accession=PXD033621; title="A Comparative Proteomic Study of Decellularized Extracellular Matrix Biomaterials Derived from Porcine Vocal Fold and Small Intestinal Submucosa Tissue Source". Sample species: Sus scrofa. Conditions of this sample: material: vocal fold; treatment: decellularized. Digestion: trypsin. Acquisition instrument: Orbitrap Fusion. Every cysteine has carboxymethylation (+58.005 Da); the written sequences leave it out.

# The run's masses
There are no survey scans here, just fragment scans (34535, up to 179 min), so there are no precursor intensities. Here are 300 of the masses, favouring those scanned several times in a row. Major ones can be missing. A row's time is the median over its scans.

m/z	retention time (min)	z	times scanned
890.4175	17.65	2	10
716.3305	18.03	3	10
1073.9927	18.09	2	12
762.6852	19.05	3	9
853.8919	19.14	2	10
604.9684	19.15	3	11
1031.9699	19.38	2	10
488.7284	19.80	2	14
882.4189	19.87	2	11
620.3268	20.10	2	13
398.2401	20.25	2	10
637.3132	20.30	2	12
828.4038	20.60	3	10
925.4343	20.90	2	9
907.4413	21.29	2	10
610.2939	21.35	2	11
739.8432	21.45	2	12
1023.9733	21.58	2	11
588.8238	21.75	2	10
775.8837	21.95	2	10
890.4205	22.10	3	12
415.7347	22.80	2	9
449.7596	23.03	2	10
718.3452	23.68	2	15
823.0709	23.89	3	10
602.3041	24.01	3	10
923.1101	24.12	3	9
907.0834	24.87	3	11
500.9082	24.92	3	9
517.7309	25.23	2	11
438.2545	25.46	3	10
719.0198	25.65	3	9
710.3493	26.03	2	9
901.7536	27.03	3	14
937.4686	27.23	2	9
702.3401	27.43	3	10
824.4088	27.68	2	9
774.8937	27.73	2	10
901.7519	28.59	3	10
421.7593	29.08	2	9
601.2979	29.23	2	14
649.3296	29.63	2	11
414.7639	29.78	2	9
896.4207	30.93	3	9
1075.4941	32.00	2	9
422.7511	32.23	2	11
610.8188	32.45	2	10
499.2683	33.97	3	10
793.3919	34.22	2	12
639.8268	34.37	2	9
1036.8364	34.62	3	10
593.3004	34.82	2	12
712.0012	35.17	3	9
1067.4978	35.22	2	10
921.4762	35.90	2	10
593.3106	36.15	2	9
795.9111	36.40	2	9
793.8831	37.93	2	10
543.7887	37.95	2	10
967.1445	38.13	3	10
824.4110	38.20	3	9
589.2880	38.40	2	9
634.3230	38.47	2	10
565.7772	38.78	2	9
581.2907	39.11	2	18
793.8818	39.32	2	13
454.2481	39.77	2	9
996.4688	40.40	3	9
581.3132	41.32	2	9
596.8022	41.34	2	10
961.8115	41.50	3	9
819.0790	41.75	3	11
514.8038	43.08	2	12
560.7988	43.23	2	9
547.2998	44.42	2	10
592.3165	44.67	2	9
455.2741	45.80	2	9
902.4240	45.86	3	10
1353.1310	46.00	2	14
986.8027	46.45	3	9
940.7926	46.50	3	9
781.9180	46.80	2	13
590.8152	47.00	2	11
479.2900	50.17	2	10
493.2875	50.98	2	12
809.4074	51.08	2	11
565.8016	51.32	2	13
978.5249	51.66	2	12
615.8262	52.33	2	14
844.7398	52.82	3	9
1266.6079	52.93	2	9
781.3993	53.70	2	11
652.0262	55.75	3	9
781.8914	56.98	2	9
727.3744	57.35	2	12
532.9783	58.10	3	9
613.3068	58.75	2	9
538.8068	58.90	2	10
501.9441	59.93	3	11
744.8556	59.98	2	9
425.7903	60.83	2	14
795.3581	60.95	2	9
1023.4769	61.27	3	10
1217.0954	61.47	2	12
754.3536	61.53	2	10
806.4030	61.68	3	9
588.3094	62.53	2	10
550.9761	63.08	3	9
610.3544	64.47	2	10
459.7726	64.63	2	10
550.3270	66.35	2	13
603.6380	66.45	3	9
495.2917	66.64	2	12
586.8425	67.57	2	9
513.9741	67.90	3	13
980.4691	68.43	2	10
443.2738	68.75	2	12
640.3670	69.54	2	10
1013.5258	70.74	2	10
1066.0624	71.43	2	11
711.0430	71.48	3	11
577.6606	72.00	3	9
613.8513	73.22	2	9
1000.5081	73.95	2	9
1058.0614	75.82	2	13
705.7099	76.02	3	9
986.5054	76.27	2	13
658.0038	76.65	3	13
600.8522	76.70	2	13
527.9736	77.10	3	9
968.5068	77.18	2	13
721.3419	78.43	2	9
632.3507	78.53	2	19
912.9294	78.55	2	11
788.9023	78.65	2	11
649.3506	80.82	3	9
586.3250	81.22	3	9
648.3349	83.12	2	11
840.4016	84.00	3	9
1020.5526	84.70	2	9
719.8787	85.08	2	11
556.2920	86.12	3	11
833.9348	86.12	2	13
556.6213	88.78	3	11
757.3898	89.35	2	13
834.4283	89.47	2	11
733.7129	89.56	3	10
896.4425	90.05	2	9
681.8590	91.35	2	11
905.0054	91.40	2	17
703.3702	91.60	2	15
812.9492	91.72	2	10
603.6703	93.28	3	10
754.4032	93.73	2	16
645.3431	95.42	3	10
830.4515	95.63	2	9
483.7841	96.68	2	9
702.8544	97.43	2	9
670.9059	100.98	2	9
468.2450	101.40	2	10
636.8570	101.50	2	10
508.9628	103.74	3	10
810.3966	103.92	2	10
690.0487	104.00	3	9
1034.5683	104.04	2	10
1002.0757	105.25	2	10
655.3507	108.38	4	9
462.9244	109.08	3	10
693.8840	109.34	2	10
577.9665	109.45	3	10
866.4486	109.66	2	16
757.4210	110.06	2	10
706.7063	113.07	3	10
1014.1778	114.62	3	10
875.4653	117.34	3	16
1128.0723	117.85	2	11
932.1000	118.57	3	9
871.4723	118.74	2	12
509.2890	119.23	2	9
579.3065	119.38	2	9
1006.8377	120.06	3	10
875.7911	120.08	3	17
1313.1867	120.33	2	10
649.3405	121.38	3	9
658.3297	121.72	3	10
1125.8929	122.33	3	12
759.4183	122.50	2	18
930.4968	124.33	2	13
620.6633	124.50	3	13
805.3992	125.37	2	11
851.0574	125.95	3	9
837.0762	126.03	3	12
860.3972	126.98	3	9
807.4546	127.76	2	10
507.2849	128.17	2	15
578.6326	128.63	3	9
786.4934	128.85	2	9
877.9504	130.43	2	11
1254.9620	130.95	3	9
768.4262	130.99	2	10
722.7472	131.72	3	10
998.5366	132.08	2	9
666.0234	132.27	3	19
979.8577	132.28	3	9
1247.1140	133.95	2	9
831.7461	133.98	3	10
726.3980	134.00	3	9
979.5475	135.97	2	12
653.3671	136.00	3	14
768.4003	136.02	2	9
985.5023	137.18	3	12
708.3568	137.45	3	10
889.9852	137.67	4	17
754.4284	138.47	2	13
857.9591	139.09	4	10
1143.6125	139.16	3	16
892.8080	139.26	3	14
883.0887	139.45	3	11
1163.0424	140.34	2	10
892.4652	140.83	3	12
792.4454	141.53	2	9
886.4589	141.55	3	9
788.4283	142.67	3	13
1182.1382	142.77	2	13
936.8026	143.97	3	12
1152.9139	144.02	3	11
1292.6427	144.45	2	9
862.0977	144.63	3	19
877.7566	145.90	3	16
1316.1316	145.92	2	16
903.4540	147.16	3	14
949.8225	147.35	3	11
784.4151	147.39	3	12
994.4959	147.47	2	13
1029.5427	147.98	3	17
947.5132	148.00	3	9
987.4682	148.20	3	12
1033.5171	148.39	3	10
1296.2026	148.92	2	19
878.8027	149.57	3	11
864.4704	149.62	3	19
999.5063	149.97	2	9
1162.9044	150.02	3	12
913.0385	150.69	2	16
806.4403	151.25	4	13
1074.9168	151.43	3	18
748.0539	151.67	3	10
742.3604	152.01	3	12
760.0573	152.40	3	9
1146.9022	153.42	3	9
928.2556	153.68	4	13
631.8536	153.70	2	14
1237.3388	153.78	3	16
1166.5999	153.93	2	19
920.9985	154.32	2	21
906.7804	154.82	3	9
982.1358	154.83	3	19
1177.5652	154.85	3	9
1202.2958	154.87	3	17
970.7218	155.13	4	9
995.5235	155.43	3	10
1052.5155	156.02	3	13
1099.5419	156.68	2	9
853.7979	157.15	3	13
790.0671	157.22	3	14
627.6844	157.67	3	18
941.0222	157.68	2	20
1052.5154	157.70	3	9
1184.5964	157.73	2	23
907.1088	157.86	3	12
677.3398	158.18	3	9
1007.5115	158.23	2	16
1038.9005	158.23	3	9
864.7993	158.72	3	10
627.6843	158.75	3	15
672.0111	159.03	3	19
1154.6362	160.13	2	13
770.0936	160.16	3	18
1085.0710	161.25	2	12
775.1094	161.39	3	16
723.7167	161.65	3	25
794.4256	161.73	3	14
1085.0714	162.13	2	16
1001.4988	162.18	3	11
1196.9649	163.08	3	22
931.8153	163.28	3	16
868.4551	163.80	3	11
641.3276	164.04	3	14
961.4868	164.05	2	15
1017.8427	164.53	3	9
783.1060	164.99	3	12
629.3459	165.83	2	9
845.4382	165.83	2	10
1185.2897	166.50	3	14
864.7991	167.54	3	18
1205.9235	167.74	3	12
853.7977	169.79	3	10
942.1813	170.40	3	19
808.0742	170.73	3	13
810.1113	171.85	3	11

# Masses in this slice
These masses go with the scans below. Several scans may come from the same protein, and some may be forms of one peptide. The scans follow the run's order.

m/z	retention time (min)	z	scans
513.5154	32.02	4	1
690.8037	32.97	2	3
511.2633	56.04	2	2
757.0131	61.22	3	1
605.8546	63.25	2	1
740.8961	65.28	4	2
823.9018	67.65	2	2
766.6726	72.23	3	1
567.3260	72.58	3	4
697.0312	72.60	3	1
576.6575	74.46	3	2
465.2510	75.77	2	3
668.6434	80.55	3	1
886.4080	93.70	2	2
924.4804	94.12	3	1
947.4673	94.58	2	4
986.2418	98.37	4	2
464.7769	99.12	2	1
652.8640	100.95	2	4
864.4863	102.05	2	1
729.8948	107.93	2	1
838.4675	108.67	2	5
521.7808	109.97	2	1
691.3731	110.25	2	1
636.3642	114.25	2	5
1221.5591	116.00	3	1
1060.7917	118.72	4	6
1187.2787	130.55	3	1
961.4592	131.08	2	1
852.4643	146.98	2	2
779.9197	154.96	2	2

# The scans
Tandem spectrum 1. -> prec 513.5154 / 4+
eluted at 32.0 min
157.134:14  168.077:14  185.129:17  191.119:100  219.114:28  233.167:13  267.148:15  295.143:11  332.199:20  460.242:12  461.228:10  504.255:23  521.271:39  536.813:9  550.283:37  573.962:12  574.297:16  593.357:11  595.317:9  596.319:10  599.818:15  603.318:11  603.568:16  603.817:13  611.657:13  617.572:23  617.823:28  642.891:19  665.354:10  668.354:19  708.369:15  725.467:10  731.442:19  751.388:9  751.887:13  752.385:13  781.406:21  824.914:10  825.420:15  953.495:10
Match: AFLASPEHVNRP(+15.99)INGNGKN, unlikely, 30% or other, likely, 70%
Protein: Glutathione S-transferase P (GSTP1, P80031), if the peptide is right
Annotation:
157.134:14(int. LA-CO)  168.077:14(none)  185.129:17(int. LA)  191.119:100(a2)  219.114:28(b2)  233.167:13(none)  267.148:15(none)  295.143:11(none)  332.199:20(b3)  460.242:12(none)  461.228:10(none)  504.255:23(none)  521.271:39(y14(3+))  536.813:9(none)  550.283:37(y10(2+))  573.962:12(y16(3+))  574.297:16(y16(3+) isotope)  593.357:11(none)  595.317:9(none)  596.319:10(none)  599.818:15(y11(2+))  603.318:11(b11-NH3(2+))  603.568:16(none)  603.817:13(b11-NH3(2+) isotope)  611.657:13(y17(3+))  617.572:23(none)  617.823:28(none)  642.891:19(none)  665.354:10(none)  668.354:19(b12(2+))  708.369:15(none)  725.467:10(none)  731.442:19(none)  751.388:9(none)  751.887:13(none)  752.385:13(none)  781.406:21(y14(2+))  824.914:10(y15(2+))  825.420:15(y15(2+) isotope)  953.495:10(none)

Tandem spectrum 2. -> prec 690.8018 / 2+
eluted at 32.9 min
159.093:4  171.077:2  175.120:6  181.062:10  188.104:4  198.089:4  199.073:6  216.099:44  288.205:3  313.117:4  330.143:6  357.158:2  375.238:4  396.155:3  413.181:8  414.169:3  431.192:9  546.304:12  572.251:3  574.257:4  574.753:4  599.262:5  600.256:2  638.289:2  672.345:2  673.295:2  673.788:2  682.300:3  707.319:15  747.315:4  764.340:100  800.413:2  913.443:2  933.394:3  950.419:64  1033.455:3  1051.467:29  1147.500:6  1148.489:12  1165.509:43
Match: SQNTWGCGNSLR, confident, 99%
Protein: Prelamin-A/C (LMNA, Q3ZD69)
Annotation:
159.093:4(immonium W)  171.077:2(none)  175.120:6(y1)  181.062:10(none)  188.104:4(a2)  198.089:4(b2-H2O)  199.073:6(b2-NH3)  216.099:44(b2)  288.205:3(y2)  313.117:4(b3-NH3)  330.143:6(b3)  357.158:2(none)  375.238:4(y3)  396.155:3(none)  413.181:8(b4-H2O)  414.169:3(b4-NH3)  431.192:9(b4)  546.304:12(y5)  572.251:3(none)  574.257:4(y10-H2O(2+))  574.753:4(y10-NH3(2+))  599.262:5(b5-H2O)  600.256:2(none)  638.289:2(y11-H2O(2+))  672.345:2(none)  673.295:2(none)  673.788:2(none)  682.300:3(prec-NH3(2+))  707.319:15(y6)  747.315:4(y7-NH3)  764.340:100(y7)  800.413:2(none)  913.443:2(none)  933.394:3(y8-NH3)  950.419:64(y8)  1033.455:3(y9-H2O)  1051.467:29(y9)  1147.500:6(y10-H2O)  1148.489:12(y10-NH3)  1165.509:43(y10)

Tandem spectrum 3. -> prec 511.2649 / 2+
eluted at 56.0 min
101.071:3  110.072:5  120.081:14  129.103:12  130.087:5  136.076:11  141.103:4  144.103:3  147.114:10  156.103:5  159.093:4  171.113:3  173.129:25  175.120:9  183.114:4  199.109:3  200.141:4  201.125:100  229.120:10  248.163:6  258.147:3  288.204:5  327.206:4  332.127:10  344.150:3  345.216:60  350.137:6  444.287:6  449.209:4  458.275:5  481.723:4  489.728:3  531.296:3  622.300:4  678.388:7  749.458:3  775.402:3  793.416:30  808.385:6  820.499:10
Match: DIDSFVPTK, confident, 99%
Protein: Acetyltransferase component of pyruvate dehydrogenase complex (DLAT, A0A5G2R3I6)
Annotation:
101.071:3(none)  110.072:5(none)  120.081:14(immonium F)  129.103:12(y1-H2O)  130.087:5(y1-NH3)  136.076:11(none)  141.103:4(none)  144.103:3(none)  147.114:10(y1)  156.103:5(none)  159.093:4(none)  171.113:3(int. PT-CO)  173.129:25(none)  175.120:9(none)  183.114:4(none)  199.109:3(int. PT)  200.141:4(none)  201.125:100(a2)  229.120:10(b2)  248.163:6(y2)  258.147:3(none)  288.204:5(none)  327.206:4(y3-H2O)  332.127:10(int. DSF-H2O)  344.150:3(b3)  345.216:60(y3)  350.137:6(int. DSF)  444.287:6(y4)  449.209:4(int. DSFV)  458.275:5(none)  481.723:4(none)  489.728:3(none)  531.296:3(none)  622.300:4(none)  678.388:7(y6)  749.458:3(none)  775.402:3(y7-H2O)  793.416:30(y7)  808.385:6(none)  820.499:10(none)

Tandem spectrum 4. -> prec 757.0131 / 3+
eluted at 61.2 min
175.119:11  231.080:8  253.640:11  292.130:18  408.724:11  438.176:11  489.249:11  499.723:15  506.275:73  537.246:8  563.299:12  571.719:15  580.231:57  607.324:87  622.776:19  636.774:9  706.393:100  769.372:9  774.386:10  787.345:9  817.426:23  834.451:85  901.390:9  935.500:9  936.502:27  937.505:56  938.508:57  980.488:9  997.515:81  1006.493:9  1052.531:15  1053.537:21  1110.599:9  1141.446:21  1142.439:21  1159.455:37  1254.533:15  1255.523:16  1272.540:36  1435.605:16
Match: CPNSYVHANDIYQVTPAYR, probable, 90%
Protein: Tubulointerstitial nephritis antigen-like isoform 1 (A0A480Z722)
Annotation:
175.119:11(y1)  231.080:8(a2)  253.640:11(y4(2+))  292.130:18(int. YQ)  408.724:11(y7-H2O(2+))  438.176:11(int. HAND)  489.249:11(y4-NH3)  499.723:15(none)  506.275:73(y4)  537.246:8(none)  563.299:12(none)  571.719:15(b10-NH3(2+))  580.231:57(b10(2+))  607.324:87(y5)  622.776:19(none)  636.774:9(b11(2+))  706.393:100(y6)  769.372:9(none)  774.386:10(y13(2+))  787.345:9(none)  817.426:23(y7-NH3)  834.451:85(y7)  901.390:9(none)  935.500:9(none)  936.502:27(none)  937.505:56(none)  938.508:57(none)  980.488:9(y8-NH3)  997.515:81(y8)  1006.493:9(none)  1052.531:15(none)  1053.537:21(none)  1110.599:9(y9)  1141.446:21(b10-H2O)  1142.439:21(none)  1159.455:37(b10)  1254.533:15(b11-H2O)  1255.523:16(b11-NH3)  1272.540:36(b11)  1435.605:16(b12)

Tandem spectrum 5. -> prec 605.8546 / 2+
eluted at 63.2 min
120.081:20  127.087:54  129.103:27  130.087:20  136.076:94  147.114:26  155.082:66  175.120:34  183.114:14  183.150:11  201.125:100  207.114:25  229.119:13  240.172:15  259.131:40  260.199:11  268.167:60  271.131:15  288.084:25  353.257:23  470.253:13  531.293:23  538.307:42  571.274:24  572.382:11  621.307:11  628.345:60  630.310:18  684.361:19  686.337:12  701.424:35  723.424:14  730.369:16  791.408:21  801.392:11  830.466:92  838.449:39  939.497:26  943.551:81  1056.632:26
Match: GPLLEEQALIK, confident, 99%
Protein: Family with sequence similarity 98 member B (A0A4X1UNC7)
Annotation:
120.081:20(none)  127.087:54(a2)  129.103:27(y1-H2O)  130.087:20(y1-NH3)  136.076:94(none)  147.114:26(y1)  155.082:66(b2)  175.120:34(none)  183.114:14(none)  183.150:11(none)  201.125:100(none)  207.114:25(none)  229.119:13(none)  240.172:15(a3)  259.131:40(none)  260.199:11(y2)  268.167:60(b3)  271.131:15(none)  288.084:25(none)  353.257:23(none)  470.253:13(none)  531.293:23(none)  538.307:42(none)  571.274:24(none)  572.382:11(y5)  621.307:11(none)  628.345:60(none)  630.310:18(none)  684.361:19(none)  686.337:12(none)  701.424:35(y6)  723.424:14(none)  730.369:16(none)  791.408:21(none)  801.392:11(none)  830.466:92(y7)  838.449:39(none)  939.497:26(none)  943.551:81(y8)  1056.632:26(y9)

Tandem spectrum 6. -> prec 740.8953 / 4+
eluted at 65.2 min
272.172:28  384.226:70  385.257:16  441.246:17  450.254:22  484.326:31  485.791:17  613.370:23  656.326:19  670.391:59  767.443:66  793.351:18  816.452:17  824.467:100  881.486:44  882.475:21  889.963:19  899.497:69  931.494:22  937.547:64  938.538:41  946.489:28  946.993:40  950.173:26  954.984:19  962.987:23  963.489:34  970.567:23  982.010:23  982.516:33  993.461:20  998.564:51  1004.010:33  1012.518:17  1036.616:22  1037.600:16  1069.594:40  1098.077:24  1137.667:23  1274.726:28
Match: LGTIRPSSSVANM(+15.99)NEIHTVLGPGEVLPR, confident, 99%
Protein: Tubulointerstitial nephritis antigen-like isoform 1 (A0A480Z722)
Annotation:
272.172:28(y2)  384.226:70(y7(2+))  385.257:16(y3)  441.246:17(b9-H2O(2+))  450.254:22(b9(2+))  484.326:31(y4)  485.791:17(none)  613.370:23(y5)  656.326:19(none)  670.391:59(y6)  767.443:66(y7)  793.351:18(none)  816.452:17(none)  824.467:100(y8)  881.486:44(b9-H2O)  882.475:21(b9-NH3)  889.963:19(none)  899.497:69(b9)  931.494:22(none)  937.547:64(y9)  938.538:41(none)  946.489:28(y17(2+))  946.993:40(y17(2+) isotope)  950.173:26(none)  954.984:19(none)  962.987:23(b18(2+))  963.489:34(b18(2+) isotope)  970.567:23(a10)  982.010:23(y18(2+))  982.516:33(y18(2+) isotope)  993.461:20(none)  998.564:51(b10)  1004.010:33(b19-NH3(2+))  1012.518:17(b19(2+))  1036.616:22(y10)  1037.600:16(none)  1069.594:40(b11)  1098.077:24(none)  1137.667:23(y11)  1274.726:28(y12)

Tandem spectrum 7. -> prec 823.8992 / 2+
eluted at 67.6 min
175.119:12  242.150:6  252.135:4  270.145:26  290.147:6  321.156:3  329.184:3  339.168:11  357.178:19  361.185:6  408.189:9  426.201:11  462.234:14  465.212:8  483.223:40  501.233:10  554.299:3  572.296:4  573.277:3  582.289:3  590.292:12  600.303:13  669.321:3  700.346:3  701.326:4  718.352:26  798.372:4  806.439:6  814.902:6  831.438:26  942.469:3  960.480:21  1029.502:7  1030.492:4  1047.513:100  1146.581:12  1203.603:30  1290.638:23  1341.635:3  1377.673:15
Match: (+27.99)-QLSSGVSEIQQTADR, probable, 85% or other, unlikely, 15%
Protein: Heat shock protein beta-1 (HSPB1, Q5S1U1)
Annotation:
175.119:12(y1)  242.150:6(a2)  252.135:4(b2-H2O)  270.145:26(b2)  290.147:6(y2)  321.156:3(none)  329.184:3(a3)  339.168:11(b3-H2O)  357.178:19(b3)  361.185:6(y3)  408.189:9(none)  426.201:11(b4-H2O)  462.234:14(y4)  465.212:8(none)  483.223:40(b5-H2O)  501.233:10(b5)  554.299:3(none)  572.296:4(none)  573.277:3(none)  582.289:3(b6-H2O)  590.292:12(y5)  600.303:13(b6)  669.321:3(b7-H2O)  700.346:3(y6-H2O)  701.326:4(y6-NH3)  718.352:26(y6)  798.372:4(b8-H2O)  806.439:6(none)  814.902:6(prec-H2O(2+))  831.438:26(y7)  942.469:3(y8-H2O)  960.480:21(y8)  1029.502:7(y9-H2O)  1030.492:4(y9-NH3)  1047.513:100(y9)  1146.581:12(y10)  1203.603:30(y11)  1290.638:23(y12)  1341.635:3(none)  1377.673:15(y13)

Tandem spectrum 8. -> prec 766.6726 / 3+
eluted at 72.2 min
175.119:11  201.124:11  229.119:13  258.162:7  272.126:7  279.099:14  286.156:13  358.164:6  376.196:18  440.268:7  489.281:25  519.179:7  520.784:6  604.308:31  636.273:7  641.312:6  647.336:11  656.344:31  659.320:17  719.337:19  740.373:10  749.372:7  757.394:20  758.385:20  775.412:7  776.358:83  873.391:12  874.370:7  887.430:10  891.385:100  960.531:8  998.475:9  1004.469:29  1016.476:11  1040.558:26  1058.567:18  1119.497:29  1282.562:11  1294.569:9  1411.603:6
Match: VWTSGQVEEYDLDGDDINSR, probable, 90%
Protein: Aquaporin-1 (AQP1, Q6PQZ1)
Annotation:
175.119:11(y1)  201.124:11(int. VE-CO)  229.119:13(int. VE)  258.162:7(a2)  272.126:7(none)  279.099:14(int. YD)  286.156:13(b2)  358.164:6(int. VEE)  376.196:18(y3)  440.268:7(none)  489.281:25(y4)  519.179:7(none)  520.784:6(none)  604.308:31(y5)  636.273:7(none)  641.312:6(b6-H2O)  647.336:11(none)  656.344:31(none)  659.320:17(b6)  719.337:19(y6)  740.373:10(b7-H2O)  749.372:7(none)  757.394:20(none)  758.385:20(b7)  775.412:7(none)  776.358:83(y7)  873.391:12(none)  874.370:7(none)  887.430:10(b8)  891.385:100(y8)  960.531:8(none)  998.475:9(none)  1004.469:29(y9)  1016.476:11(b9)  1040.558:26(none)  1058.567:18(none)  1119.497:29(y10)  1282.562:11(y11)  1294.569:9(b11)  1411.603:6(y12)

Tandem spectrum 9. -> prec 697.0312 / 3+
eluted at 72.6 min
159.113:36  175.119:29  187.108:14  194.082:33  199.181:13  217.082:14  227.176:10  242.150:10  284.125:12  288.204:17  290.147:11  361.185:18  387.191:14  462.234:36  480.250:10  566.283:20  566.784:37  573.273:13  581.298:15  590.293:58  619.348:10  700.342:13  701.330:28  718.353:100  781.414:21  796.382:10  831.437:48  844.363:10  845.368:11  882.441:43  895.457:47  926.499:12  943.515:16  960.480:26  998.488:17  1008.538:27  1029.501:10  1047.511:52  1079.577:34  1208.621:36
Against scan 7, the neutral mass is about 442.29 Da heavier. The peaks in common include that scan's y2, y3, y4, y5, y6, y7, y8 and y9.
Match: LLSR(+0.98)QLSSGVSEIQQTADR, probable, 90% or LLSRQ(+0.98)LSSGVSEIQQTADR, unlikely, 10%
Localization is not certain.
Protein: Heat shock protein beta-1 (HSPB1, Q5S1U1)
Annotation under the best match:
159.113:36(int. VS-CO)  175.119:29(y1)  187.108:14(int. VS)  194.082:33(none)  199.181:13(a2)  217.082:14(int. SE)  227.176:10(b2)  242.150:10(int. QL)  284.125:12(none)  288.204:17(none)  290.147:11(y2)  361.185:18(y3)  387.191:14(none)  462.234:36(y4)  480.250:10(none)  566.283:20(none)  566.784:37(none)  573.273:13(none)  581.298:15(none)  590.293:58(y5)  619.348:10(none)  700.342:13(y6-H2O)  701.330:28(y6-NH3)  718.353:100(y6)  781.414:21(none)  796.382:10(none)  831.437:48(y7)  844.363:10(none)  845.368:11(none)  882.441:43(none)  895.457:47(none)  926.499:12(b9-NH3)  943.515:16(none)  960.480:26(y8)  998.488:17(none)  1008.538:27(none)  1029.501:10(y9-H2O)  1047.511:52(y9)  1079.577:34(none)  1208.621:36(none)

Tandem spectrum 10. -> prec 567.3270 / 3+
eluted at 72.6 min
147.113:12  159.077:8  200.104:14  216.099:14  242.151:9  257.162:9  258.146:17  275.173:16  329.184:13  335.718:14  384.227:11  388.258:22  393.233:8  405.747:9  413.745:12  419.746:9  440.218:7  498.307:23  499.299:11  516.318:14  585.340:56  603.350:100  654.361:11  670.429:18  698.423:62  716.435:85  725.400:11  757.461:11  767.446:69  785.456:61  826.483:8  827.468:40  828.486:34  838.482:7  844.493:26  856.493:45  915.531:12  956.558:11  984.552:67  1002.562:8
Match: IRIDSLSAQLSQLQK, confident, 99%
Protein: Prelamin-A/C (LMNA, Q3ZD69)
Annotation:
147.113:12(y1)  159.077:8(int. SA)  200.104:14(int. AQ)  216.099:14(int. SQ)  242.151:9(int. QL)  257.162:9(y2-H2O)  258.146:17(y2-NH3)  275.173:16(y2)  329.184:13(int. QLS)  335.718:14(none)  384.227:11(b7-H2O(2+))  388.258:22(y3)  393.233:8(b7(2+))  405.747:9(none)  413.745:12(y7-H2O(2+))  419.746:9(b8-H2O(2+))  440.218:7(none)  498.307:23(b4)  499.299:11(none)  516.318:14(y4)  585.340:56(b5)  603.350:100(y5)  654.361:11(none)  670.429:18(a6)  698.423:62(b6)  716.435:85(y6)  725.400:11(none)  757.461:11(a7)  767.446:69(b7-H2O)  785.456:61(b7)  826.483:8(y7-H2O)  827.468:40(y7-NH3)  828.486:34(none)  838.482:7(b8-H2O)  844.493:26(y7)  856.493:45(b8)  915.531:12(y8)  956.558:11(a9)  984.552:67(b9)  1002.562:8(y9)

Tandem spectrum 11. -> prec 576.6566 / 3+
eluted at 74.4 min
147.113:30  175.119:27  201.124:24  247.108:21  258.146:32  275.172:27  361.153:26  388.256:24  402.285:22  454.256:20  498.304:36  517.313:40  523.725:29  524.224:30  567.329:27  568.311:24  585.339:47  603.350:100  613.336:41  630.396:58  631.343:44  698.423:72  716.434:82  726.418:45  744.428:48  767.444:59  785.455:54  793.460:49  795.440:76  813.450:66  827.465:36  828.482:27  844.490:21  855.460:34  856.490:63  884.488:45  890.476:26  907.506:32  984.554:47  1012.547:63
Match: not identified

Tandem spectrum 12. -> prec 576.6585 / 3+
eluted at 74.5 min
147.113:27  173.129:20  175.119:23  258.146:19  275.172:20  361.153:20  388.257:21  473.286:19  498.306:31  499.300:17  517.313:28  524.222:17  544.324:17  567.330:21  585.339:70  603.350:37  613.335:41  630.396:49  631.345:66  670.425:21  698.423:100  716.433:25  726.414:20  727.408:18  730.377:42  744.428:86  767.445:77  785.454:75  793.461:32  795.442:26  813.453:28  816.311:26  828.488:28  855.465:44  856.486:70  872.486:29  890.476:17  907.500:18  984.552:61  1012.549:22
Compared with scan 10, this peptide measures about 27.99 Da heavier. The peaks in common include scan 10's b5, b6, b7, b8, b9, y1, y2 and y3. Moved by the same mass: that scan's y5 to 631.345, y6 to 744.428, y7 to 872.486.
Match: IRIDSLSAQLS(+27.99)QLQK, probable, 85% or other, unlikely, 15%
Protein: Prelamin-A/C (LMNA, Q3ZD69)
Annotation:
147.113:27(y1)  173.129:20(none)  175.119:23(none)  258.146:19(y2-NH3)  275.172:20(y2)  361.153:20(none)  388.257:21(y3)  473.286:19(none)  498.306:31(b4)  499.300:17(none)  517.313:28(none)  524.222:17(none)  544.324:17(none)  567.330:21(b5-H2O)  585.339:70(b5)  603.350:37(none)  613.335:41(y5-H2O)  630.396:49(none)  631.345:66(y5)  670.425:21(a6)  698.423:100(b6)  716.433:25(none)  726.414:20(y6-H2O)  727.408:18(b13(2+))  730.377:42(none)  744.428:86(y6)  767.445:77(b7-H2O)  785.454:75(b7)  793.461:32(none)  795.442:26(none)  813.453:28(none)  816.311:26(none)  828.488:28(none)  855.465:44(y7-NH3)  856.486:70(b8)  872.486:29(y7)  890.476:17(none)  907.500:18(none)  984.552:61(b9)  1012.549:22(y9-H2O)

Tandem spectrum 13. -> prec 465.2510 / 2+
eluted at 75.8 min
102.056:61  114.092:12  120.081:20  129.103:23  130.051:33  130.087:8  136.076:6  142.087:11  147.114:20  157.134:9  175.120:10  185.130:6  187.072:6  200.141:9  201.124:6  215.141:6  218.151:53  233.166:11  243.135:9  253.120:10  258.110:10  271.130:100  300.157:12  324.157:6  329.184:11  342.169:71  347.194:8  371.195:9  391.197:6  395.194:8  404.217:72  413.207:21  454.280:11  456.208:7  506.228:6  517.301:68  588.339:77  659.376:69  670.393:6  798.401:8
Match: (+27.99)-LEAALGEAK, probable, 85% or other, unlikely, 15%
Protein: Prelamin-A/C (LMNA, Q3ZD69)
Annotation:
102.056:61(immonium E)  114.092:12(a1)  120.081:20(none)  129.103:23(y1-H2O)  130.051:33(none)  130.087:8(y1-NH3)  136.076:6(none)  142.087:11(b1)  147.114:20(y1)  157.134:9(int. AL-CO)  175.120:10(none)  185.130:6(int. AL)  187.072:6(int. GE)  200.141:9(y2-H2O)  201.124:6(y2-NH3)  215.141:6(none)  218.151:53(y2)  233.166:11(none)  243.135:9(a2)  253.120:10(b2-H2O)  258.110:10(int. GEA)  271.130:100(b2)  300.157:12(int. LGE)  324.157:6(b3-H2O)  329.184:11(y3-H2O)  342.169:71(b3)  347.194:8(y3)  371.195:9(int. ALGE)  391.197:6(none)  395.194:8(b4-H2O)  404.217:72(y4)  413.207:21(b4)  454.280:11(none)  456.208:7(none)  506.228:6(none)  517.301:68(y5)  588.339:77(y6)  659.376:69(y7)  670.393:6(none)  798.401:8(none)

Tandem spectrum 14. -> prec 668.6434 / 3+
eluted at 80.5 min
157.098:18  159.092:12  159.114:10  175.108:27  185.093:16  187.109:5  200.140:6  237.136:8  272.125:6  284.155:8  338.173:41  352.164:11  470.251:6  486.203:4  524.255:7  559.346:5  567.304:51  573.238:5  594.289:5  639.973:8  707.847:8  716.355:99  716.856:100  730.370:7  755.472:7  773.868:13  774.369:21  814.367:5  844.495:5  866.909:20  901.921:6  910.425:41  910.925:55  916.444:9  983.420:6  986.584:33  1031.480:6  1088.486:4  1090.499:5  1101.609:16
Match: SPSWDPFRDWYPAHSR, confident, 99%
Protein: Heat shock protein beta-1 (HSPB1, Q5S1U1)
Annotation:
157.098:18(a2)  159.092:12(immonium W)  159.114:10(none)  175.108:27(none)  185.093:16(b2)  187.109:5(none)  200.140:6(none)  237.136:8(none)  272.125:6(b3)  284.155:8(y5(2+))  338.173:41(none)  352.164:11(none)  470.251:6(y4)  486.203:4(int. PSWD)  524.255:7(none)  559.346:5(none)  567.304:51(y5)  573.238:5(b5)  594.289:5(y9(2+))  639.973:8(none)  707.847:8(y11-NH3(2+))  716.355:99(y11(2+))  716.856:100(y11(2+) isotope)  730.370:7(y6)  755.472:7(none)  773.868:13(y12(2+))  774.369:21(y12(2+) isotope)  814.367:5(none)  844.495:5(none)  866.909:20(y13(2+))  901.921:6(none)  910.425:41(y14(2+))  910.925:55(y14(2+) isotope)  916.444:9(y7)  983.420:6(none)  986.584:33(none)  1031.480:6(y8)  1088.486:4(b9)  1090.499:5(none)  1101.609:16(none)

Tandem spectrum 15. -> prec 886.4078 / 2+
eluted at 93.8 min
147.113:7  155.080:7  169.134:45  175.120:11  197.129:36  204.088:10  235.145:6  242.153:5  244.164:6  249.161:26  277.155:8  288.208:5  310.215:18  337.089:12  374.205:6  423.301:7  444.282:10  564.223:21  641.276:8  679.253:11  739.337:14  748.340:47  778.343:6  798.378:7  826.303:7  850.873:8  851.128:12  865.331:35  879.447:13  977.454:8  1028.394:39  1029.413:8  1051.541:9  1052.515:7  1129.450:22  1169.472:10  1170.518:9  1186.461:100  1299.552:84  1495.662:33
Match: IYPVLGTYWDNCNR, confident, 99%
Protein: Tubulointerstitial nephritis antigen-like isoform 1 (A0A480Z722)
Annotation:
147.113:7(none)  155.080:7(none)  169.134:45(int. PV-CO)  175.120:11(y1)  197.129:36(int. PV)  204.088:10(none)  235.145:6(none)  242.153:5(none)  244.164:6(none)  249.161:26(a2)  277.155:8(b2)  288.208:5(none)  310.215:18(int. PVL)  337.089:12(none)  374.205:6(b3)  423.301:7(none)  444.282:10(none)  564.223:21(y4)  641.276:8(y10-H2O(2+))  679.253:11(y5)  739.337:14(y12-H2O(2+))  748.340:47(y12(2+))  778.343:6(none)  798.378:7(none)  826.303:7(none)  850.873:8(none)  851.128:12(none)  865.331:35(y6)  879.447:13(none)  977.454:8(none)  1028.394:39(y7)  1029.413:8(none)  1051.541:9(none)  1052.515:7(none)  1129.450:22(y8)  1169.472:10(none)  1170.518:9(none)  1186.461:100(y9)  1299.552:84(y10)  1495.662:33(y12)

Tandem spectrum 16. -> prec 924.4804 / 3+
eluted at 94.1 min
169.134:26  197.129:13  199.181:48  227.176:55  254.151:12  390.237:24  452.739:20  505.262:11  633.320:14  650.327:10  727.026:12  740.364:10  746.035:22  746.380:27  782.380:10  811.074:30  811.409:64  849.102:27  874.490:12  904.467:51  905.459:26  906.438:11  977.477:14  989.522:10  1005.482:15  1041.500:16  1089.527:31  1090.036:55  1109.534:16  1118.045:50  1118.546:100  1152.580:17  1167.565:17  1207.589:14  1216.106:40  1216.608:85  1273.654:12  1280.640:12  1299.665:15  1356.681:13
Match: LILPVGPAGGN(+0.98)QMLEQYDKLQDGSVK, possible, 40% or LILPVGPAGGNQMLEQYDKLQDGSVK selected as M+1, unlikely, 25% or LILPVGPAGGNQ(+0.98)MLEQYDKLQDGSVK, unlikely, 15% or other, unlikely, 20%
Protein: Protein-L-isoaspartate(D-aspartate) O-methyltransferase (PCMT1, P80895), if the peptide is right
Annotation under the best match:
169.134:26(int. PV-CO)  197.129:13(int. PV)  199.181:48(a2)  227.176:55(b2)  254.151:12(int. PVG)  390.237:24(y4)  452.739:20(none)  505.262:11(y5)  633.320:14(y6)  650.327:10(none)  727.026:12(none)  740.364:10(none)  746.035:22(none)  746.380:27(none)  782.380:10(none)  811.074:30(none)  811.409:64(none)  849.102:27(none)  874.490:12(y8)  904.467:51(none)  905.459:26(none)  906.438:11(none)  977.477:14(y17(2+))  989.522:10(y9)  1005.482:15(none)  1041.500:16(y19(2+))  1089.527:31(none)  1090.036:55(y20(2+))  1109.534:16(y21-H2O(2+))  1118.045:50(none)  1118.546:100(y21(2+))  1152.580:17(y10)  1167.565:17(none)  1207.589:14(y23-H2O(2+))  1216.106:40(none)  1216.608:85(y23(2+))  1273.654:12(none)  1280.640:12(y11)  1299.665:15(none)  1356.681:13(none)

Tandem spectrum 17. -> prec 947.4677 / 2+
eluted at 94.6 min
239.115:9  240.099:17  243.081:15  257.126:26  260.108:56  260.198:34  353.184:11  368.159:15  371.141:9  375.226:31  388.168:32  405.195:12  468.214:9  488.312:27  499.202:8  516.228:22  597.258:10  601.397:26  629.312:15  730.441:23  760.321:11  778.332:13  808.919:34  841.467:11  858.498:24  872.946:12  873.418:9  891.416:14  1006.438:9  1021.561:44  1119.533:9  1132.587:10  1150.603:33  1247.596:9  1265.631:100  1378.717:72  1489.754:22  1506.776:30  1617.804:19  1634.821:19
Match: MQQQLDEYQELLDIK, confident, 99%
Protein: Prelamin-A/C (LMNA, Q3ZD69)
Annotation:
239.115:9(none)  240.099:17(none)  243.081:15(b2-NH3)  257.126:26(int. QQ)  260.108:56(b2)  260.198:34(y2)  353.184:11(none)  368.159:15(none)  371.141:9(b3-NH3)  375.226:31(y3)  388.168:32(b3)  405.195:12(none)  468.214:9(none)  488.312:27(y4)  499.202:8(b4-NH3)  516.228:22(b4)  597.258:10(none)  601.397:26(y5)  629.312:15(b5)  730.441:23(y6)  760.321:11(none)  778.332:13(none)  808.919:34(y13-H2O(2+))  841.467:11(y7-NH3)  858.498:24(y7)  872.946:12(y14-H2O(2+))  873.418:9(none)  891.416:14(none)  1006.438:9(none)  1021.561:44(y8)  1119.533:9(none)  1132.587:10(y9-H2O)  1150.603:33(y9)  1247.596:9(none)  1265.631:100(y10)  1378.717:72(y11)  1489.754:22(y12-NH3)  1506.776:30(y12)  1617.804:19(y13-NH3)  1634.821:19(y13)

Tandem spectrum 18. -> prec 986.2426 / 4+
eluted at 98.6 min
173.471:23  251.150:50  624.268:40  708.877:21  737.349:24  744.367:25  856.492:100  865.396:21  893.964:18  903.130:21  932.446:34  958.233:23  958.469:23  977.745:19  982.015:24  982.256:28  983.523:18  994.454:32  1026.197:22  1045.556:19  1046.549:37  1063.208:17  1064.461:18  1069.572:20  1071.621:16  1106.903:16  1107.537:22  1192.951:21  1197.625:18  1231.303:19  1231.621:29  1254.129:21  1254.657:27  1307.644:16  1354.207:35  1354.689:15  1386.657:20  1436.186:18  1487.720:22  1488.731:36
Match: unknown

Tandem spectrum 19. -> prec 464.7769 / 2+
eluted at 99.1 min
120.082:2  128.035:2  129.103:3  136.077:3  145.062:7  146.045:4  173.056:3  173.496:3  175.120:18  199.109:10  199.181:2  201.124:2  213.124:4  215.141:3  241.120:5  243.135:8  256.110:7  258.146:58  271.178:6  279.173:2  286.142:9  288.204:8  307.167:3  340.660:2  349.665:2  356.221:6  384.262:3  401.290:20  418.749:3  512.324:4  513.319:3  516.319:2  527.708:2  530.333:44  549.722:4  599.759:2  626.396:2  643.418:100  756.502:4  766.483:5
Match: TPSEIILR, likely, 65% or TPSIEILR, unlikely, 30%
The peaks leave doubt about the order of one residue pair.
Protein: Cardiomyopathy-associated protein 5 (CMYA5, A0A8D0USL1), if the peptide is right
Annotation under the best match:
120.082:2(none)  128.035:2(none)  129.103:3(none)  136.077:3(none)  145.062:7(none)  146.045:4(none)  173.056:3(none)  173.496:3(none)  175.120:18(y1)  199.109:10(b2)  199.181:2(none)  201.124:2(none)  213.124:4(none)  215.141:3(int. EI-CO)  241.120:5(none)  243.135:8(int. EI)  256.110:7(none)  258.146:58(a3)  271.178:6(y2-NH3)  279.173:2(none)  286.142:9(b3)  288.204:8(y2)  307.167:3(none)  340.660:2(none)  349.665:2(none)  356.221:6(int. EII)  384.262:3(y3-NH3)  401.290:20(y3)  418.749:3(none)  512.324:4(none)  513.319:3(none)  516.319:2(none)  527.708:2(none)  530.333:44(none)  549.722:4(none)  599.759:2(none)  626.396:2(y5-NH3)  643.418:100(y5)  756.502:4(none)  766.483:5(none)

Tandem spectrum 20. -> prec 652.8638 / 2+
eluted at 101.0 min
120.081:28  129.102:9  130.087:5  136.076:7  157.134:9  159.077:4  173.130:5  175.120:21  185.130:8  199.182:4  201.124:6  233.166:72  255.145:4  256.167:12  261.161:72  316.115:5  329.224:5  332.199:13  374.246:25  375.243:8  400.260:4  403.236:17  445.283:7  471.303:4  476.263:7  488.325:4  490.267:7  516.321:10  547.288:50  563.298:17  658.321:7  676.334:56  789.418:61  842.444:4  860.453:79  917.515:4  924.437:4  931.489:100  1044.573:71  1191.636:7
Match: LFLAALEGSLDR, confident, 99%
Protein: Tripartite motif-containing protein 72 (MG53, A0A1W6R2B4)
Annotation:
120.081:28(immonium F)  129.102:9(none)  130.087:5(none)  136.076:7(none)  157.134:9(int. LA-CO)  159.077:4(none)  173.130:5(int. SL-CO)  175.120:21(y1)  185.130:8(int. LA)  199.182:4(none)  201.124:6(int. SL)  233.166:72(a2)  255.145:4(none)  256.167:12(int. LAA)  261.161:72(b2)  316.115:5(none)  329.224:5(none)  332.199:13(int. FLA)  374.246:25(b3)  375.243:8(none)  400.260:4(none)  403.236:17(y3)  445.283:7(b4)  471.303:4(none)  476.263:7(none)  488.325:4(a5)  490.267:7(y4)  516.321:10(b5)  547.288:50(y5)  563.298:17(none)  658.321:7(y6-H2O)  676.334:56(y6)  789.418:61(y7)  842.444:4(y8-H2O)  860.453:79(y8)  917.515:4(none)  924.437:4(none)  931.489:100(y9)  1044.573:71(y10)  1191.636:7(y11)

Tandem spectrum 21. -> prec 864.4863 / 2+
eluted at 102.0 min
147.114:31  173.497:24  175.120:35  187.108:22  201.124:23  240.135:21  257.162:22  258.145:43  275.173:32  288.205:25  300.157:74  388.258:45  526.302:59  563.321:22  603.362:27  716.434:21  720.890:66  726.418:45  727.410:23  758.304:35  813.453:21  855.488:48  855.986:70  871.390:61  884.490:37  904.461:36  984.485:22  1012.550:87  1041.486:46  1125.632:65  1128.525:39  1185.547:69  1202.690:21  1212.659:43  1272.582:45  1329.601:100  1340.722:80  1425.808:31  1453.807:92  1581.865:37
The same neutral mass as scan 12, at another charge, but 28 min later. A modification may sit on another residue here, which would move the fragments between the two sites. Shared peaks include that scan's b13(2+), y1, y2 and y3.
Match: (+27.99)-IRIDSLSAQLSQLQK, possible, 55% or other, possible, 45%
Protein: Prelamin-A/C (LMNA, Q3ZD69), if the peptide is right
Annotation:
147.114:31(y1)  173.497:24(none)  175.120:35(none)  187.108:22(none)  201.124:23(int. SL)  240.135:21(none)  257.162:22(y2-H2O)  258.145:43(y2-NH3)  275.173:32(y2)  288.205:25(none)  300.157:74(none)  388.258:45(y3)  526.302:59(b4)  563.321:22(b10(2+))  603.362:27(none)  716.434:21(y6)  720.890:66(none)  726.418:45(b6)  727.410:23(b13(2+))  758.304:35(none)  813.453:21(b7)  855.488:48(prec-H2O(2+))  855.986:70(prec-NH3(2+))  871.390:61(none)  884.490:37(b8)  904.461:36(none)  984.485:22(none)  1012.550:87(b9)  1041.486:46(none)  1125.632:65(b10)  1128.525:39(none)  1185.547:69(none)  1202.690:21(y11)  1212.659:43(b11)  1272.582:45(none)  1329.601:100(none)  1340.722:80(b12)  1425.808:31(a13)  1453.807:92(b13)  1581.865:37(b14)

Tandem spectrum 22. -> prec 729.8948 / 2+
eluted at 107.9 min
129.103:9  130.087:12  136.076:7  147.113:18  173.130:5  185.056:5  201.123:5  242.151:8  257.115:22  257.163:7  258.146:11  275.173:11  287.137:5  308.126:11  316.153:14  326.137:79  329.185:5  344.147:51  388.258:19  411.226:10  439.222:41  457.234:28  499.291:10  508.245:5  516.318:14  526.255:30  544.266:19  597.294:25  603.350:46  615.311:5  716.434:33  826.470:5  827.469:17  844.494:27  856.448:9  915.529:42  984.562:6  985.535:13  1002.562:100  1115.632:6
Relative to scan 12, this peptide measures about 269.18 Da lighter. Shared peaks include that scan's y1, y2 and y3.
Match: (+27.99)-IDSLSAQLSQLQK, probable, 90%
Protein: Prelamin-A/C (LMNA, Q3ZD69)
Annotation:
129.103:9(y1-H2O)  130.087:12(y1-NH3)  136.076:7(none)  147.113:18(y1)  173.130:5(int. SL-CO)  185.056:5(none)  201.123:5(int. SL)  242.151:8(int. QL)  257.115:22(b2)  257.163:7(y2-H2O)  258.146:11(y2-NH3)  275.173:11(y2)  287.137:5(int. SAQ)  308.126:11(none)  316.153:14(a3)  326.137:79(b3-H2O)  329.185:5(int. QLS)  344.147:51(b3)  388.258:19(y3)  411.226:10(none)  439.222:41(b4-H2O)  457.234:28(b4)  499.291:10(y4-NH3)  508.245:5(none)  516.318:14(y4)  526.255:30(b5-H2O)  544.266:19(b5)  597.294:25(b6-H2O)  603.350:46(y5)  615.311:5(none)  716.434:33(y6)  826.470:5(none)  827.469:17(y7-NH3)  844.494:27(y7)  856.448:9(b8)  915.529:42(y8)  984.562:6(y9-H2O)  985.535:13(y9-NH3)  1002.562:100(y9)  1115.632:6(none)

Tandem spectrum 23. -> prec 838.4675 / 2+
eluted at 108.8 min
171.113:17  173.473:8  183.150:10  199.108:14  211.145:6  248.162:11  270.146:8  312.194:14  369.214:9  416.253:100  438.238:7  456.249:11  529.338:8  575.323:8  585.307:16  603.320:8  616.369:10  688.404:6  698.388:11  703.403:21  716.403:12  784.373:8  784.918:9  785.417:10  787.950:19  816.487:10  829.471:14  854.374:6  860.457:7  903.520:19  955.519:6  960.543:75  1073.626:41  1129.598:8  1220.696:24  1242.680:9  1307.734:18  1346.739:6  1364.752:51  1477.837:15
Match: TPIGSFLGSLSSLPATK, confident, 99%
Protein: Acetyl-CoA acetyltransferase, mitochondrial (ACAT1, A0A4X1UUQ1)
Annotation:
171.113:17(a2)  173.473:8(none)  183.150:10(int. PI-CO)  199.108:14(b2)  211.145:6(int. PI)  248.162:11(y2)  270.146:8(int. PAT)  312.194:14(b3)  369.214:9(b4)  416.253:100(y4)  438.238:7(b5-H2O)  456.249:11(b5)  529.338:8(y5)  575.323:8(a6)  585.307:16(b6-H2O)  603.320:8(b6)  616.369:10(y6)  688.404:6(a7)  698.388:11(b7-H2O)  703.403:21(y7)  716.403:12(b7)  784.373:8(none)  784.918:9(none)  785.417:10(none)  787.950:19(y16(2+))  816.487:10(y8)  829.471:14(prec-H2O(2+))  854.374:6(none)  860.457:7(b9)  903.520:19(y9)  955.519:6(none)  960.543:75(y10)  1073.626:41(y11)  1129.598:8(b12-H2O)  1220.696:24(y12)  1242.680:9(b13-H2O)  1307.734:18(y13)  1346.739:6(y14-H2O)  1364.752:51(y14)  1477.837:15(y15)

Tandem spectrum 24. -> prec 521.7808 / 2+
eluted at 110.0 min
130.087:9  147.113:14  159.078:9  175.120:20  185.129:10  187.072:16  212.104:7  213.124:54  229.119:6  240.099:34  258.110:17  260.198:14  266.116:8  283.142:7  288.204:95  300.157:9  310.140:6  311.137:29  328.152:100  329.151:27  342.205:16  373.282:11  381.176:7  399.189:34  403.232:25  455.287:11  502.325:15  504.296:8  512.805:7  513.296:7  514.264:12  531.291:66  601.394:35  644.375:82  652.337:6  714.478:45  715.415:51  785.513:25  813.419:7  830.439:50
Match: (+27.99)-LADALQDLR, probable, 85% or other, unlikely, 15%
Protein: Prelamin-A/C (LMNA, Q3ZD69)
Annotation:
130.087:9(none)  147.113:14(none)  159.078:9(int. AD-CO)  175.120:20(y1)  185.129:10(a2)  187.072:16(int. AD)  212.104:7(none)  213.124:54(b2)  229.119:6(int. DL)  240.099:34(none)  258.110:17(int. ADA)  260.198:14(none)  266.116:8(none)  283.142:7(none)  288.204:95(y2)  300.157:9(a3)  310.140:6(b3-H2O)  311.137:29(none)  328.152:100(b3)  329.151:27(none)  342.205:16(none)  373.282:11(none)  381.176:7(b4-H2O)  399.189:34(b4)  403.232:25(y3)  455.287:11(none)  502.325:15(none)  504.296:8(none)  512.805:7(none)  513.296:7(none)  514.264:12(y4-NH3)  531.291:66(y4)  601.394:35(none)  644.375:82(y5)  652.337:6(none)  714.478:45(none)  715.415:51(y6)  785.513:25(none)  813.419:7(y7-NH3)  830.439:50(y7)

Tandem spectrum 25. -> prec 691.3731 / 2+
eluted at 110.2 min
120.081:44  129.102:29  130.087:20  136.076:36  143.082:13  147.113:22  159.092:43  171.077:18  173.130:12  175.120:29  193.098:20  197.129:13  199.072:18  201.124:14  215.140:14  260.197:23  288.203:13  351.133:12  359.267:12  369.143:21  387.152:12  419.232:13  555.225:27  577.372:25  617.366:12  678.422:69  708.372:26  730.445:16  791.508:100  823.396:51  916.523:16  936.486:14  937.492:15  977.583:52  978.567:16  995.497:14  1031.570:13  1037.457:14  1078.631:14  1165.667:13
Match: ESSTWLTAFVLK, confident, 99%
Protein: C4a anaphylatoxin (A0A8D1JAI8)
Annotation:
120.081:44(immonium F)  129.102:29(y1-H2O)  130.087:20(y1-NH3)  136.076:36(none)  143.082:13(none)  147.113:22(y1)  159.092:43(immonium W)  171.077:18(none)  173.130:12(none)  175.120:29(none)  193.098:20(none)  197.129:13(int. LT-H2O)  199.072:18(b2-H2O)  201.124:14(none)  215.140:14(int. LT)  260.197:23(y2)  288.203:13(none)  351.133:12(none)  359.267:12(y3)  369.143:21(none)  387.152:12(b4-H2O)  419.232:13(int. TAFV)  555.225:27(none)  577.372:25(y5)  617.366:12(none)  678.422:69(y6)  708.372:26(none)  730.445:16(none)  791.508:100(y7)  823.396:51(none)  916.523:16(none)  936.486:14(none)  937.492:15(none)  977.583:52(y8)  978.567:16(none)  995.497:14(none)  1031.570:13(none)  1037.457:14(none)  1078.631:14(y9)  1165.667:13(y10)

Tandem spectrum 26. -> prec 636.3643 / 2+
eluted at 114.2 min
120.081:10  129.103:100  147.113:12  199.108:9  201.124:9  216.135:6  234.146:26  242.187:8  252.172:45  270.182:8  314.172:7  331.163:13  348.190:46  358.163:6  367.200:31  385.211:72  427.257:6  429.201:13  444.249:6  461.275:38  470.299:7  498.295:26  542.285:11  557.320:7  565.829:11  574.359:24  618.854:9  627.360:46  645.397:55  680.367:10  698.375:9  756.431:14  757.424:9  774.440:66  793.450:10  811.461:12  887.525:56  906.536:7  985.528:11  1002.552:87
Match: (+27.99)-LKDLEALLNSK, probable, 90%
Protein: Prelamin-A/C (LMNA, Q3ZD69)
Annotation:
120.081:10(none)  129.103:100(y1-H2O)  147.113:12(y1)  199.108:9(none)  201.124:9(none)  216.135:6(y2-H2O)  234.146:26(y2)  242.187:8(a2)  252.172:45(b2-H2O)  270.182:8(b2)  314.172:7(b5(2+))  331.163:13(y3-NH3)  348.190:46(y3)  358.163:6(int. DLE)  367.200:31(b3-H2O)  385.211:72(b3)  427.257:6(int. LEAL)  429.201:13(int. DLEA)  444.249:6(y4-NH3)  461.275:38(y4)  470.299:7(a4)  498.295:26(b4)  542.285:11(none)  557.320:7(y10-NH3(2+))  565.829:11(y10(2+))  574.359:24(y5)  618.854:9(none)  627.360:46(prec-H2O(2+))  645.397:55(y6)  680.367:10(b6-H2O)  698.375:9(b6)  756.431:14(y7-H2O)  757.424:9(none)  774.440:66(y7)  793.450:10(b7-H2O)  811.461:12(b7)  887.525:56(y8)  906.536:7(b8-H2O)  985.528:11(y9-NH3)  1002.552:87(y9)

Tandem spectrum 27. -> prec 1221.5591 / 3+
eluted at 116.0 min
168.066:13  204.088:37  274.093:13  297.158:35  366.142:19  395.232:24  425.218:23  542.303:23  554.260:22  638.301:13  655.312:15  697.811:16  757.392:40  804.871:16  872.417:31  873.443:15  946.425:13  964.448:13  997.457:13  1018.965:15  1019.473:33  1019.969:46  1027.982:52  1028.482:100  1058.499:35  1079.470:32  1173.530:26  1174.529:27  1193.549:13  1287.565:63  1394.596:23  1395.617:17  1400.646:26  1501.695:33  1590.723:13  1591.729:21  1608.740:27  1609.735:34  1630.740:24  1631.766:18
Match: EALKDEYDDLSDLTPAQQETLNDWDSQFTFK, probable, 90%
Protein: Membrane-associated progesterone receptor component 1 (PGRMC1, Q95250)
Annotation:
168.066:13(none)  204.088:37(none)  274.093:13(none)  297.158:35(int. PAQ)  366.142:19(none)  395.232:24(y3)  425.218:23(int. PAQQ)  542.303:23(y4)  554.260:22(int. PAQQE)  638.301:13(none)  655.312:15(int. PAQQET)  697.811:16(b12(2+))  757.392:40(y6)  804.871:16(b14(2+))  872.417:31(y7)  873.443:15(none)  946.425:13(b8-H2O)  964.448:13(b8)  997.457:13(none)  1018.965:15(y17-H2O(2+))  1019.473:33(y17-NH3(2+))  1019.969:46(y17-NH3(2+) isotope)  1027.982:52(y17(2+))  1028.482:100(y17(2+) isotope)  1058.499:35(y8)  1079.470:32(b9)  1173.530:26(y9)  1174.529:27(b10-H2O)  1193.549:13(none)  1287.565:63(y10)  1394.596:23(b12)  1395.617:17(none)  1400.646:26(y11)  1501.695:33(y12)  1590.723:13(b14-H2O)  1591.729:21(b14-NH3)  1608.740:27(b14)  1609.735:34(b14 isotope)  1630.740:24(y13)  1631.766:18(none)

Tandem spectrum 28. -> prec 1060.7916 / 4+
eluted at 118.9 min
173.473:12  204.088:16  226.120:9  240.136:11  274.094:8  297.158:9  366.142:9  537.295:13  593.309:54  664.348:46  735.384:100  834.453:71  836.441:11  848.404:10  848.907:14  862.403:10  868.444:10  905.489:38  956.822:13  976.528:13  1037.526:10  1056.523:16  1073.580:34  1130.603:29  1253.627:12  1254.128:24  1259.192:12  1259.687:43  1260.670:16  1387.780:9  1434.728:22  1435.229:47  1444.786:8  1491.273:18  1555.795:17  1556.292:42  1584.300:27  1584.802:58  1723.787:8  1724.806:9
Match: LPEEWSQWLSHSGWPGYVRPLPPPAIEGPAAVAAPAYSR, probable, 90%
Protein: Heat shock protein beta-1 (HSPB1, Q5S1U1)
Annotation:
173.473:12(none)  204.088:16(none)  226.120:9(int. GPA)  240.136:11(int. PAA)  274.094:8(none)  297.158:9(y5(2+))  366.142:9(none)  537.295:13(y11(2+))  593.309:54(y5)  664.348:46(y6)  735.384:100(y7)  834.453:71(y8)  836.441:11(none)  848.404:10(none)  848.907:14(none)  862.403:10(b14(2+))  868.444:10(b22(3+))  905.489:38(y9)  956.822:13(b25(3+))  976.528:13(y10)  1037.526:10(b27(3+))  1056.523:16(none)  1073.580:34(y11)  1130.603:29(y12)  1253.627:12(b21(2+))  1254.128:24(b21(2+) isotope)  1259.192:12(y25(2+))  1259.687:43(none)  1260.670:16(none)  1387.780:9(none)  1434.728:22(b25(2+))  1435.229:47(b25(2+) isotope)  1444.786:8(none)  1491.273:18(b26(2+))  1555.795:17(b27(2+))  1556.292:42(b27(2+) isotope)  1584.300:27(b28(2+))  1584.802:58(b28(2+) isotope)  1723.787:8(b14)  1724.806:9(none)

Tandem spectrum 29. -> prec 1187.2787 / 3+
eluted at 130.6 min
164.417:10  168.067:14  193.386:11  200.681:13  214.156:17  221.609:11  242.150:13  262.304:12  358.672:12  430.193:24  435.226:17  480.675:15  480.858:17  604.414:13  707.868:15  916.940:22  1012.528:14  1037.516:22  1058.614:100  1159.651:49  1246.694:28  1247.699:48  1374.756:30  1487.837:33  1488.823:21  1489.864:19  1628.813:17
Match: QIPFPSGTALQADSMVSENVIQSTPVTTILSEAK, possible, 60% or other, possible, 40%
Protein: Aminoacyl tRNA synthetase complex interacting multifunctional protein 1 (AIMP1, A0A8D0S2R8), if the peptide is right
Annotation:
164.417:10(none)  168.067:14(none)  193.386:11(none)  200.681:13(none)  214.156:17(a2)  221.609:11(none)  242.150:13(b2)  262.304:12(none)  358.672:12(none)  430.193:24(int. VSEN)  435.226:17(none)  480.675:15(none)  480.858:17(none)  604.414:13(none)  707.868:15(none)  916.940:22(none)  1012.528:14(none)  1037.516:22(none)  1058.614:100(y10)  1159.651:49(y11)  1246.694:28(y12)  1247.699:48(none)  1374.756:30(y13)  1487.837:33(y14)  1488.823:21(none)  1489.864:19(none)  1628.813:17(none)

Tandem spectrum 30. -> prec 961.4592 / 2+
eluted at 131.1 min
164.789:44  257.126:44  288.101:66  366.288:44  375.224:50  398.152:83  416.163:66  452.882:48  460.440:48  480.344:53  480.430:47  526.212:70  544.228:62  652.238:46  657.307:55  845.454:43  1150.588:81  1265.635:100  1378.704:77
Match: (+27.99)-MQQQLDEYQELLDIK, unlikely, 35% or other, likely, 65%
Protein: Prelamin-A/C (LMNA, Q3ZD69), if the peptide is right
Annotation:
164.789:44(none)  257.126:44(int. QQ)  288.101:66(b2)  366.288:44(none)  375.224:50(y3)  398.152:83(b3-H2O)  416.163:66(b3)  452.882:48(none)  460.440:48(none)  480.344:53(none)  480.430:47(none)  526.212:70(b4-H2O)  544.228:62(b4)  652.238:46(none)  657.307:55(b5)  845.454:43(none)  1150.588:81(y9)  1265.635:100(y10)  1378.704:77(y11)

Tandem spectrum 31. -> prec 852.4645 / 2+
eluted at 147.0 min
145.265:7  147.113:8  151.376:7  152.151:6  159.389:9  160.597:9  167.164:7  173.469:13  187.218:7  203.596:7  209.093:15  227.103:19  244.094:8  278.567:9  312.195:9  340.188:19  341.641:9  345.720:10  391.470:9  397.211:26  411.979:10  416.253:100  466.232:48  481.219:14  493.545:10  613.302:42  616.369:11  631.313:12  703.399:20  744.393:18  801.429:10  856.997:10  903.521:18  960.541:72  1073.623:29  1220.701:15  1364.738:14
Compared with scan 23, the neutral mass is about 27.99 Da heavier. Recurring here: that scan's y4, y6, y7, y9, y10, y11, y12 and y14. Moved by the same mass: scan 23's b2 to 227.103, b3 to 340.188, b4 to 397.211, b6 to 631.313, b7 to 744.393.
Match: (+27.99)-TPIGSFLGSLSSLPATK, probable, 90%
Protein: Acetyl-CoA acetyltransferase, mitochondrial (ACAT1, A0A4X1UUQ1)
Annotation:
145.265:7(none)  147.113:8(y1)  151.376:7(none)  152.151:6(none)  159.389:9(none)  160.597:9(none)  167.164:7(none)  173.469:13(none)  187.218:7(none)  203.596:7(none)  209.093:15(b2-H2O)  227.103:19(b2)  244.094:8(none)  278.567:9(none)  312.195:9(a3)  340.188:19(b3)  341.641:9(none)  345.720:10(none)  391.470:9(none)  397.211:26(b4)  411.979:10(none)  416.253:100(y4)  466.232:48(b5-H2O)  481.219:14(none)  493.545:10(none)  613.302:42(b6-H2O)  616.369:11(y6)  631.313:12(b6)  703.399:20(y7)  744.393:18(b7)  801.429:10(b8)  856.997:10(none)  903.521:18(y9)  960.541:72(y10)  1073.623:29(y11)  1220.701:15(y12)  1364.738:14(y14)

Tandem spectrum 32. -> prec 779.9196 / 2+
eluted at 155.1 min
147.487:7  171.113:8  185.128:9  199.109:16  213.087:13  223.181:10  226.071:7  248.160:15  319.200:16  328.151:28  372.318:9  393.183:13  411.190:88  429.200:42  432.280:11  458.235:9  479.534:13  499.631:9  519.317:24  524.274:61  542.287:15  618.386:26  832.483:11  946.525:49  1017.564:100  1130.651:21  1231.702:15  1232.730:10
Match: (+27.99)-GLETIANDVVSLATK, probable, 90%
Protein: Acetyltransferase component of pyruvate dehydrogenase complex (DLAT, A0A5G2R3I6)
Annotation:
147.487:7(none)  171.113:8(a2)  185.128:9(int. IA)  199.109:16(b2)  213.087:13(none)  223.181:10(none)  226.071:7(none)  248.160:15(y2)  319.200:16(y3)  328.151:28(b3)  372.318:9(none)  393.183:13(none)  411.190:88(b4-H2O)  429.200:42(b4)  432.280:11(y4)  458.235:9(none)  479.534:13(none)  499.631:9(none)  519.317:24(y5)  524.274:61(b5-H2O)  542.287:15(b5)  618.386:26(y6)  832.483:11(y8)  946.525:49(y9)  1017.564:100(y10)  1130.651:21(y11)  1231.702:15(y12)  1232.730:10(none)

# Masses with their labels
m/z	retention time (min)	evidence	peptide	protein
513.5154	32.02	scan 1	AFLASPEHVNRP(+15.99)INGNGKN (only a guess)	GSTP1, if the peptide is right
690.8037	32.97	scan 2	SQNTWGCGNSLR	LMNA
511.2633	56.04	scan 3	DIDSFVPTK	DLAT
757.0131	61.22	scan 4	CPNSYVHANDIYQVTPAYR	Tubulointerstitial nephritis antigen-like isoform 1 (A0A480Z722)
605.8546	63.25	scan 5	GPLLEEQALIK	Family with sequence similarity 98 member B (A0A4X1UNC7)
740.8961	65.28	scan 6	LGTIRPSSSVANM(+15.99)NEIHTVLGPGEVLPR	Tubulointerstitial nephritis antigen-like isoform 1 (A0A480Z722)
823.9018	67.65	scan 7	(+27.99)-QLSSGVSEIQQTADR	HSPB1
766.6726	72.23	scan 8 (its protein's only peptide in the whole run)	VWTSGQVEEYDLDGDDINSR	AQP1 (rests on one peptide)
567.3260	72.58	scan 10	IRIDSLSAQLSQLQK	LMNA
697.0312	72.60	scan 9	LLSR(+0.98)QLSSGVSEIQQTADR (site uncertain)	HSPB1
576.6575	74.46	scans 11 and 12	IRIDSLSAQLS(+27.99)QLQK	LMNA
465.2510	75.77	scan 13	(+27.99)-LEAALGEAK	LMNA
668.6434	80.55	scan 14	SPSWDPFRDWYPAHSR	HSPB1
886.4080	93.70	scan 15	IYPVLGTYWDNCNR	Tubulointerstitial nephritis antigen-like isoform 1 (A0A480Z722)
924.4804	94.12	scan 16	LILPVGPAGGN(+0.98)QMLEQYDKLQDGSVK (only a guess)	PCMT1, if the peptide is right
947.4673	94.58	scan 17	MQQQLDEYQELLDIK	LMNA
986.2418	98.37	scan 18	unlabelled	-
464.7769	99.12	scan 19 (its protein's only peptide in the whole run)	TPSEIILR (uncertain)	CMYA5, if the peptide is right (rests on one peptide)
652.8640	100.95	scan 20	LFLAALEGSLDR	MG53
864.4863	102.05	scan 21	(+27.99)-IRIDSLSAQLSQLQK (uncertain)	LMNA, if the peptide is right
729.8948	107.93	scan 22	(+27.99)-IDSLSAQLSQLQK	LMNA
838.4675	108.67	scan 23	TPIGSFLGSLSSLPATK	ACAT1
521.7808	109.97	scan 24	(+27.99)-LADALQDLR	LMNA
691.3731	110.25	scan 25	ESSTWLTAFVLK	C4a anaphylatoxin (A0A8D1JAI8)
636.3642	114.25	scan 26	(+27.99)-LKDLEALLNSK	LMNA
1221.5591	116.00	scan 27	EALKDEYDDLSDLTPAQQETLNDWDSQFTFK	PGRMC1
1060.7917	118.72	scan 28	LPEEWSQWLSHSGWPGYVRPLPPPAIEGPAAVAAPAYSR	HSPB1
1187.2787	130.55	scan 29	QIPFPSGTALQADSMVSENVIQSTPVTTILSEAK (uncertain)	AIMP1, if the peptide is right
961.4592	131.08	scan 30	(+27.99)-MQQQLDEYQELLDIK (only a guess)	LMNA, if the peptide is right
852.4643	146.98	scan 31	(+27.99)-TPIGSFLGSLSSLPATK	ACAT1
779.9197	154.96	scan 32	(+27.99)-GLETIANDVVSLATK	DLAT

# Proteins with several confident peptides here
- Scans 2, 10, 12, 13, 17, 22, 24 and 26: 7 peptides of Prelamin-A/C (LMNA, Q3ZD69). These scans cover residues 134-144, 172-180, 241-249, 297-311, 352-366 and 516-527 of its 664 residues. Scans 21 and 30 may belong here too.
- Scans 3 and 32: 2 peptides of Acetyltransferase component of pyruvate dehydrogenase complex (DLAT, A0A5G2R3I6). These scans cover residues 408-416 and 553-567 of its 667 residues.
- Scans 4, 6 and 15: 3 peptides of Tubulointerstitial nephritis antigen-like isoform 1 (A0A480Z722). These scans cover residues 111-124, 178-205 and 327-345 of its 467 residues.
- Scans 7, 9, 14 and 28: 4 peptides of Heat shock protein beta-1 (HSPB1, Q5S1U1). These scans cover residues 13-28 and 39-96 of its 207 residues.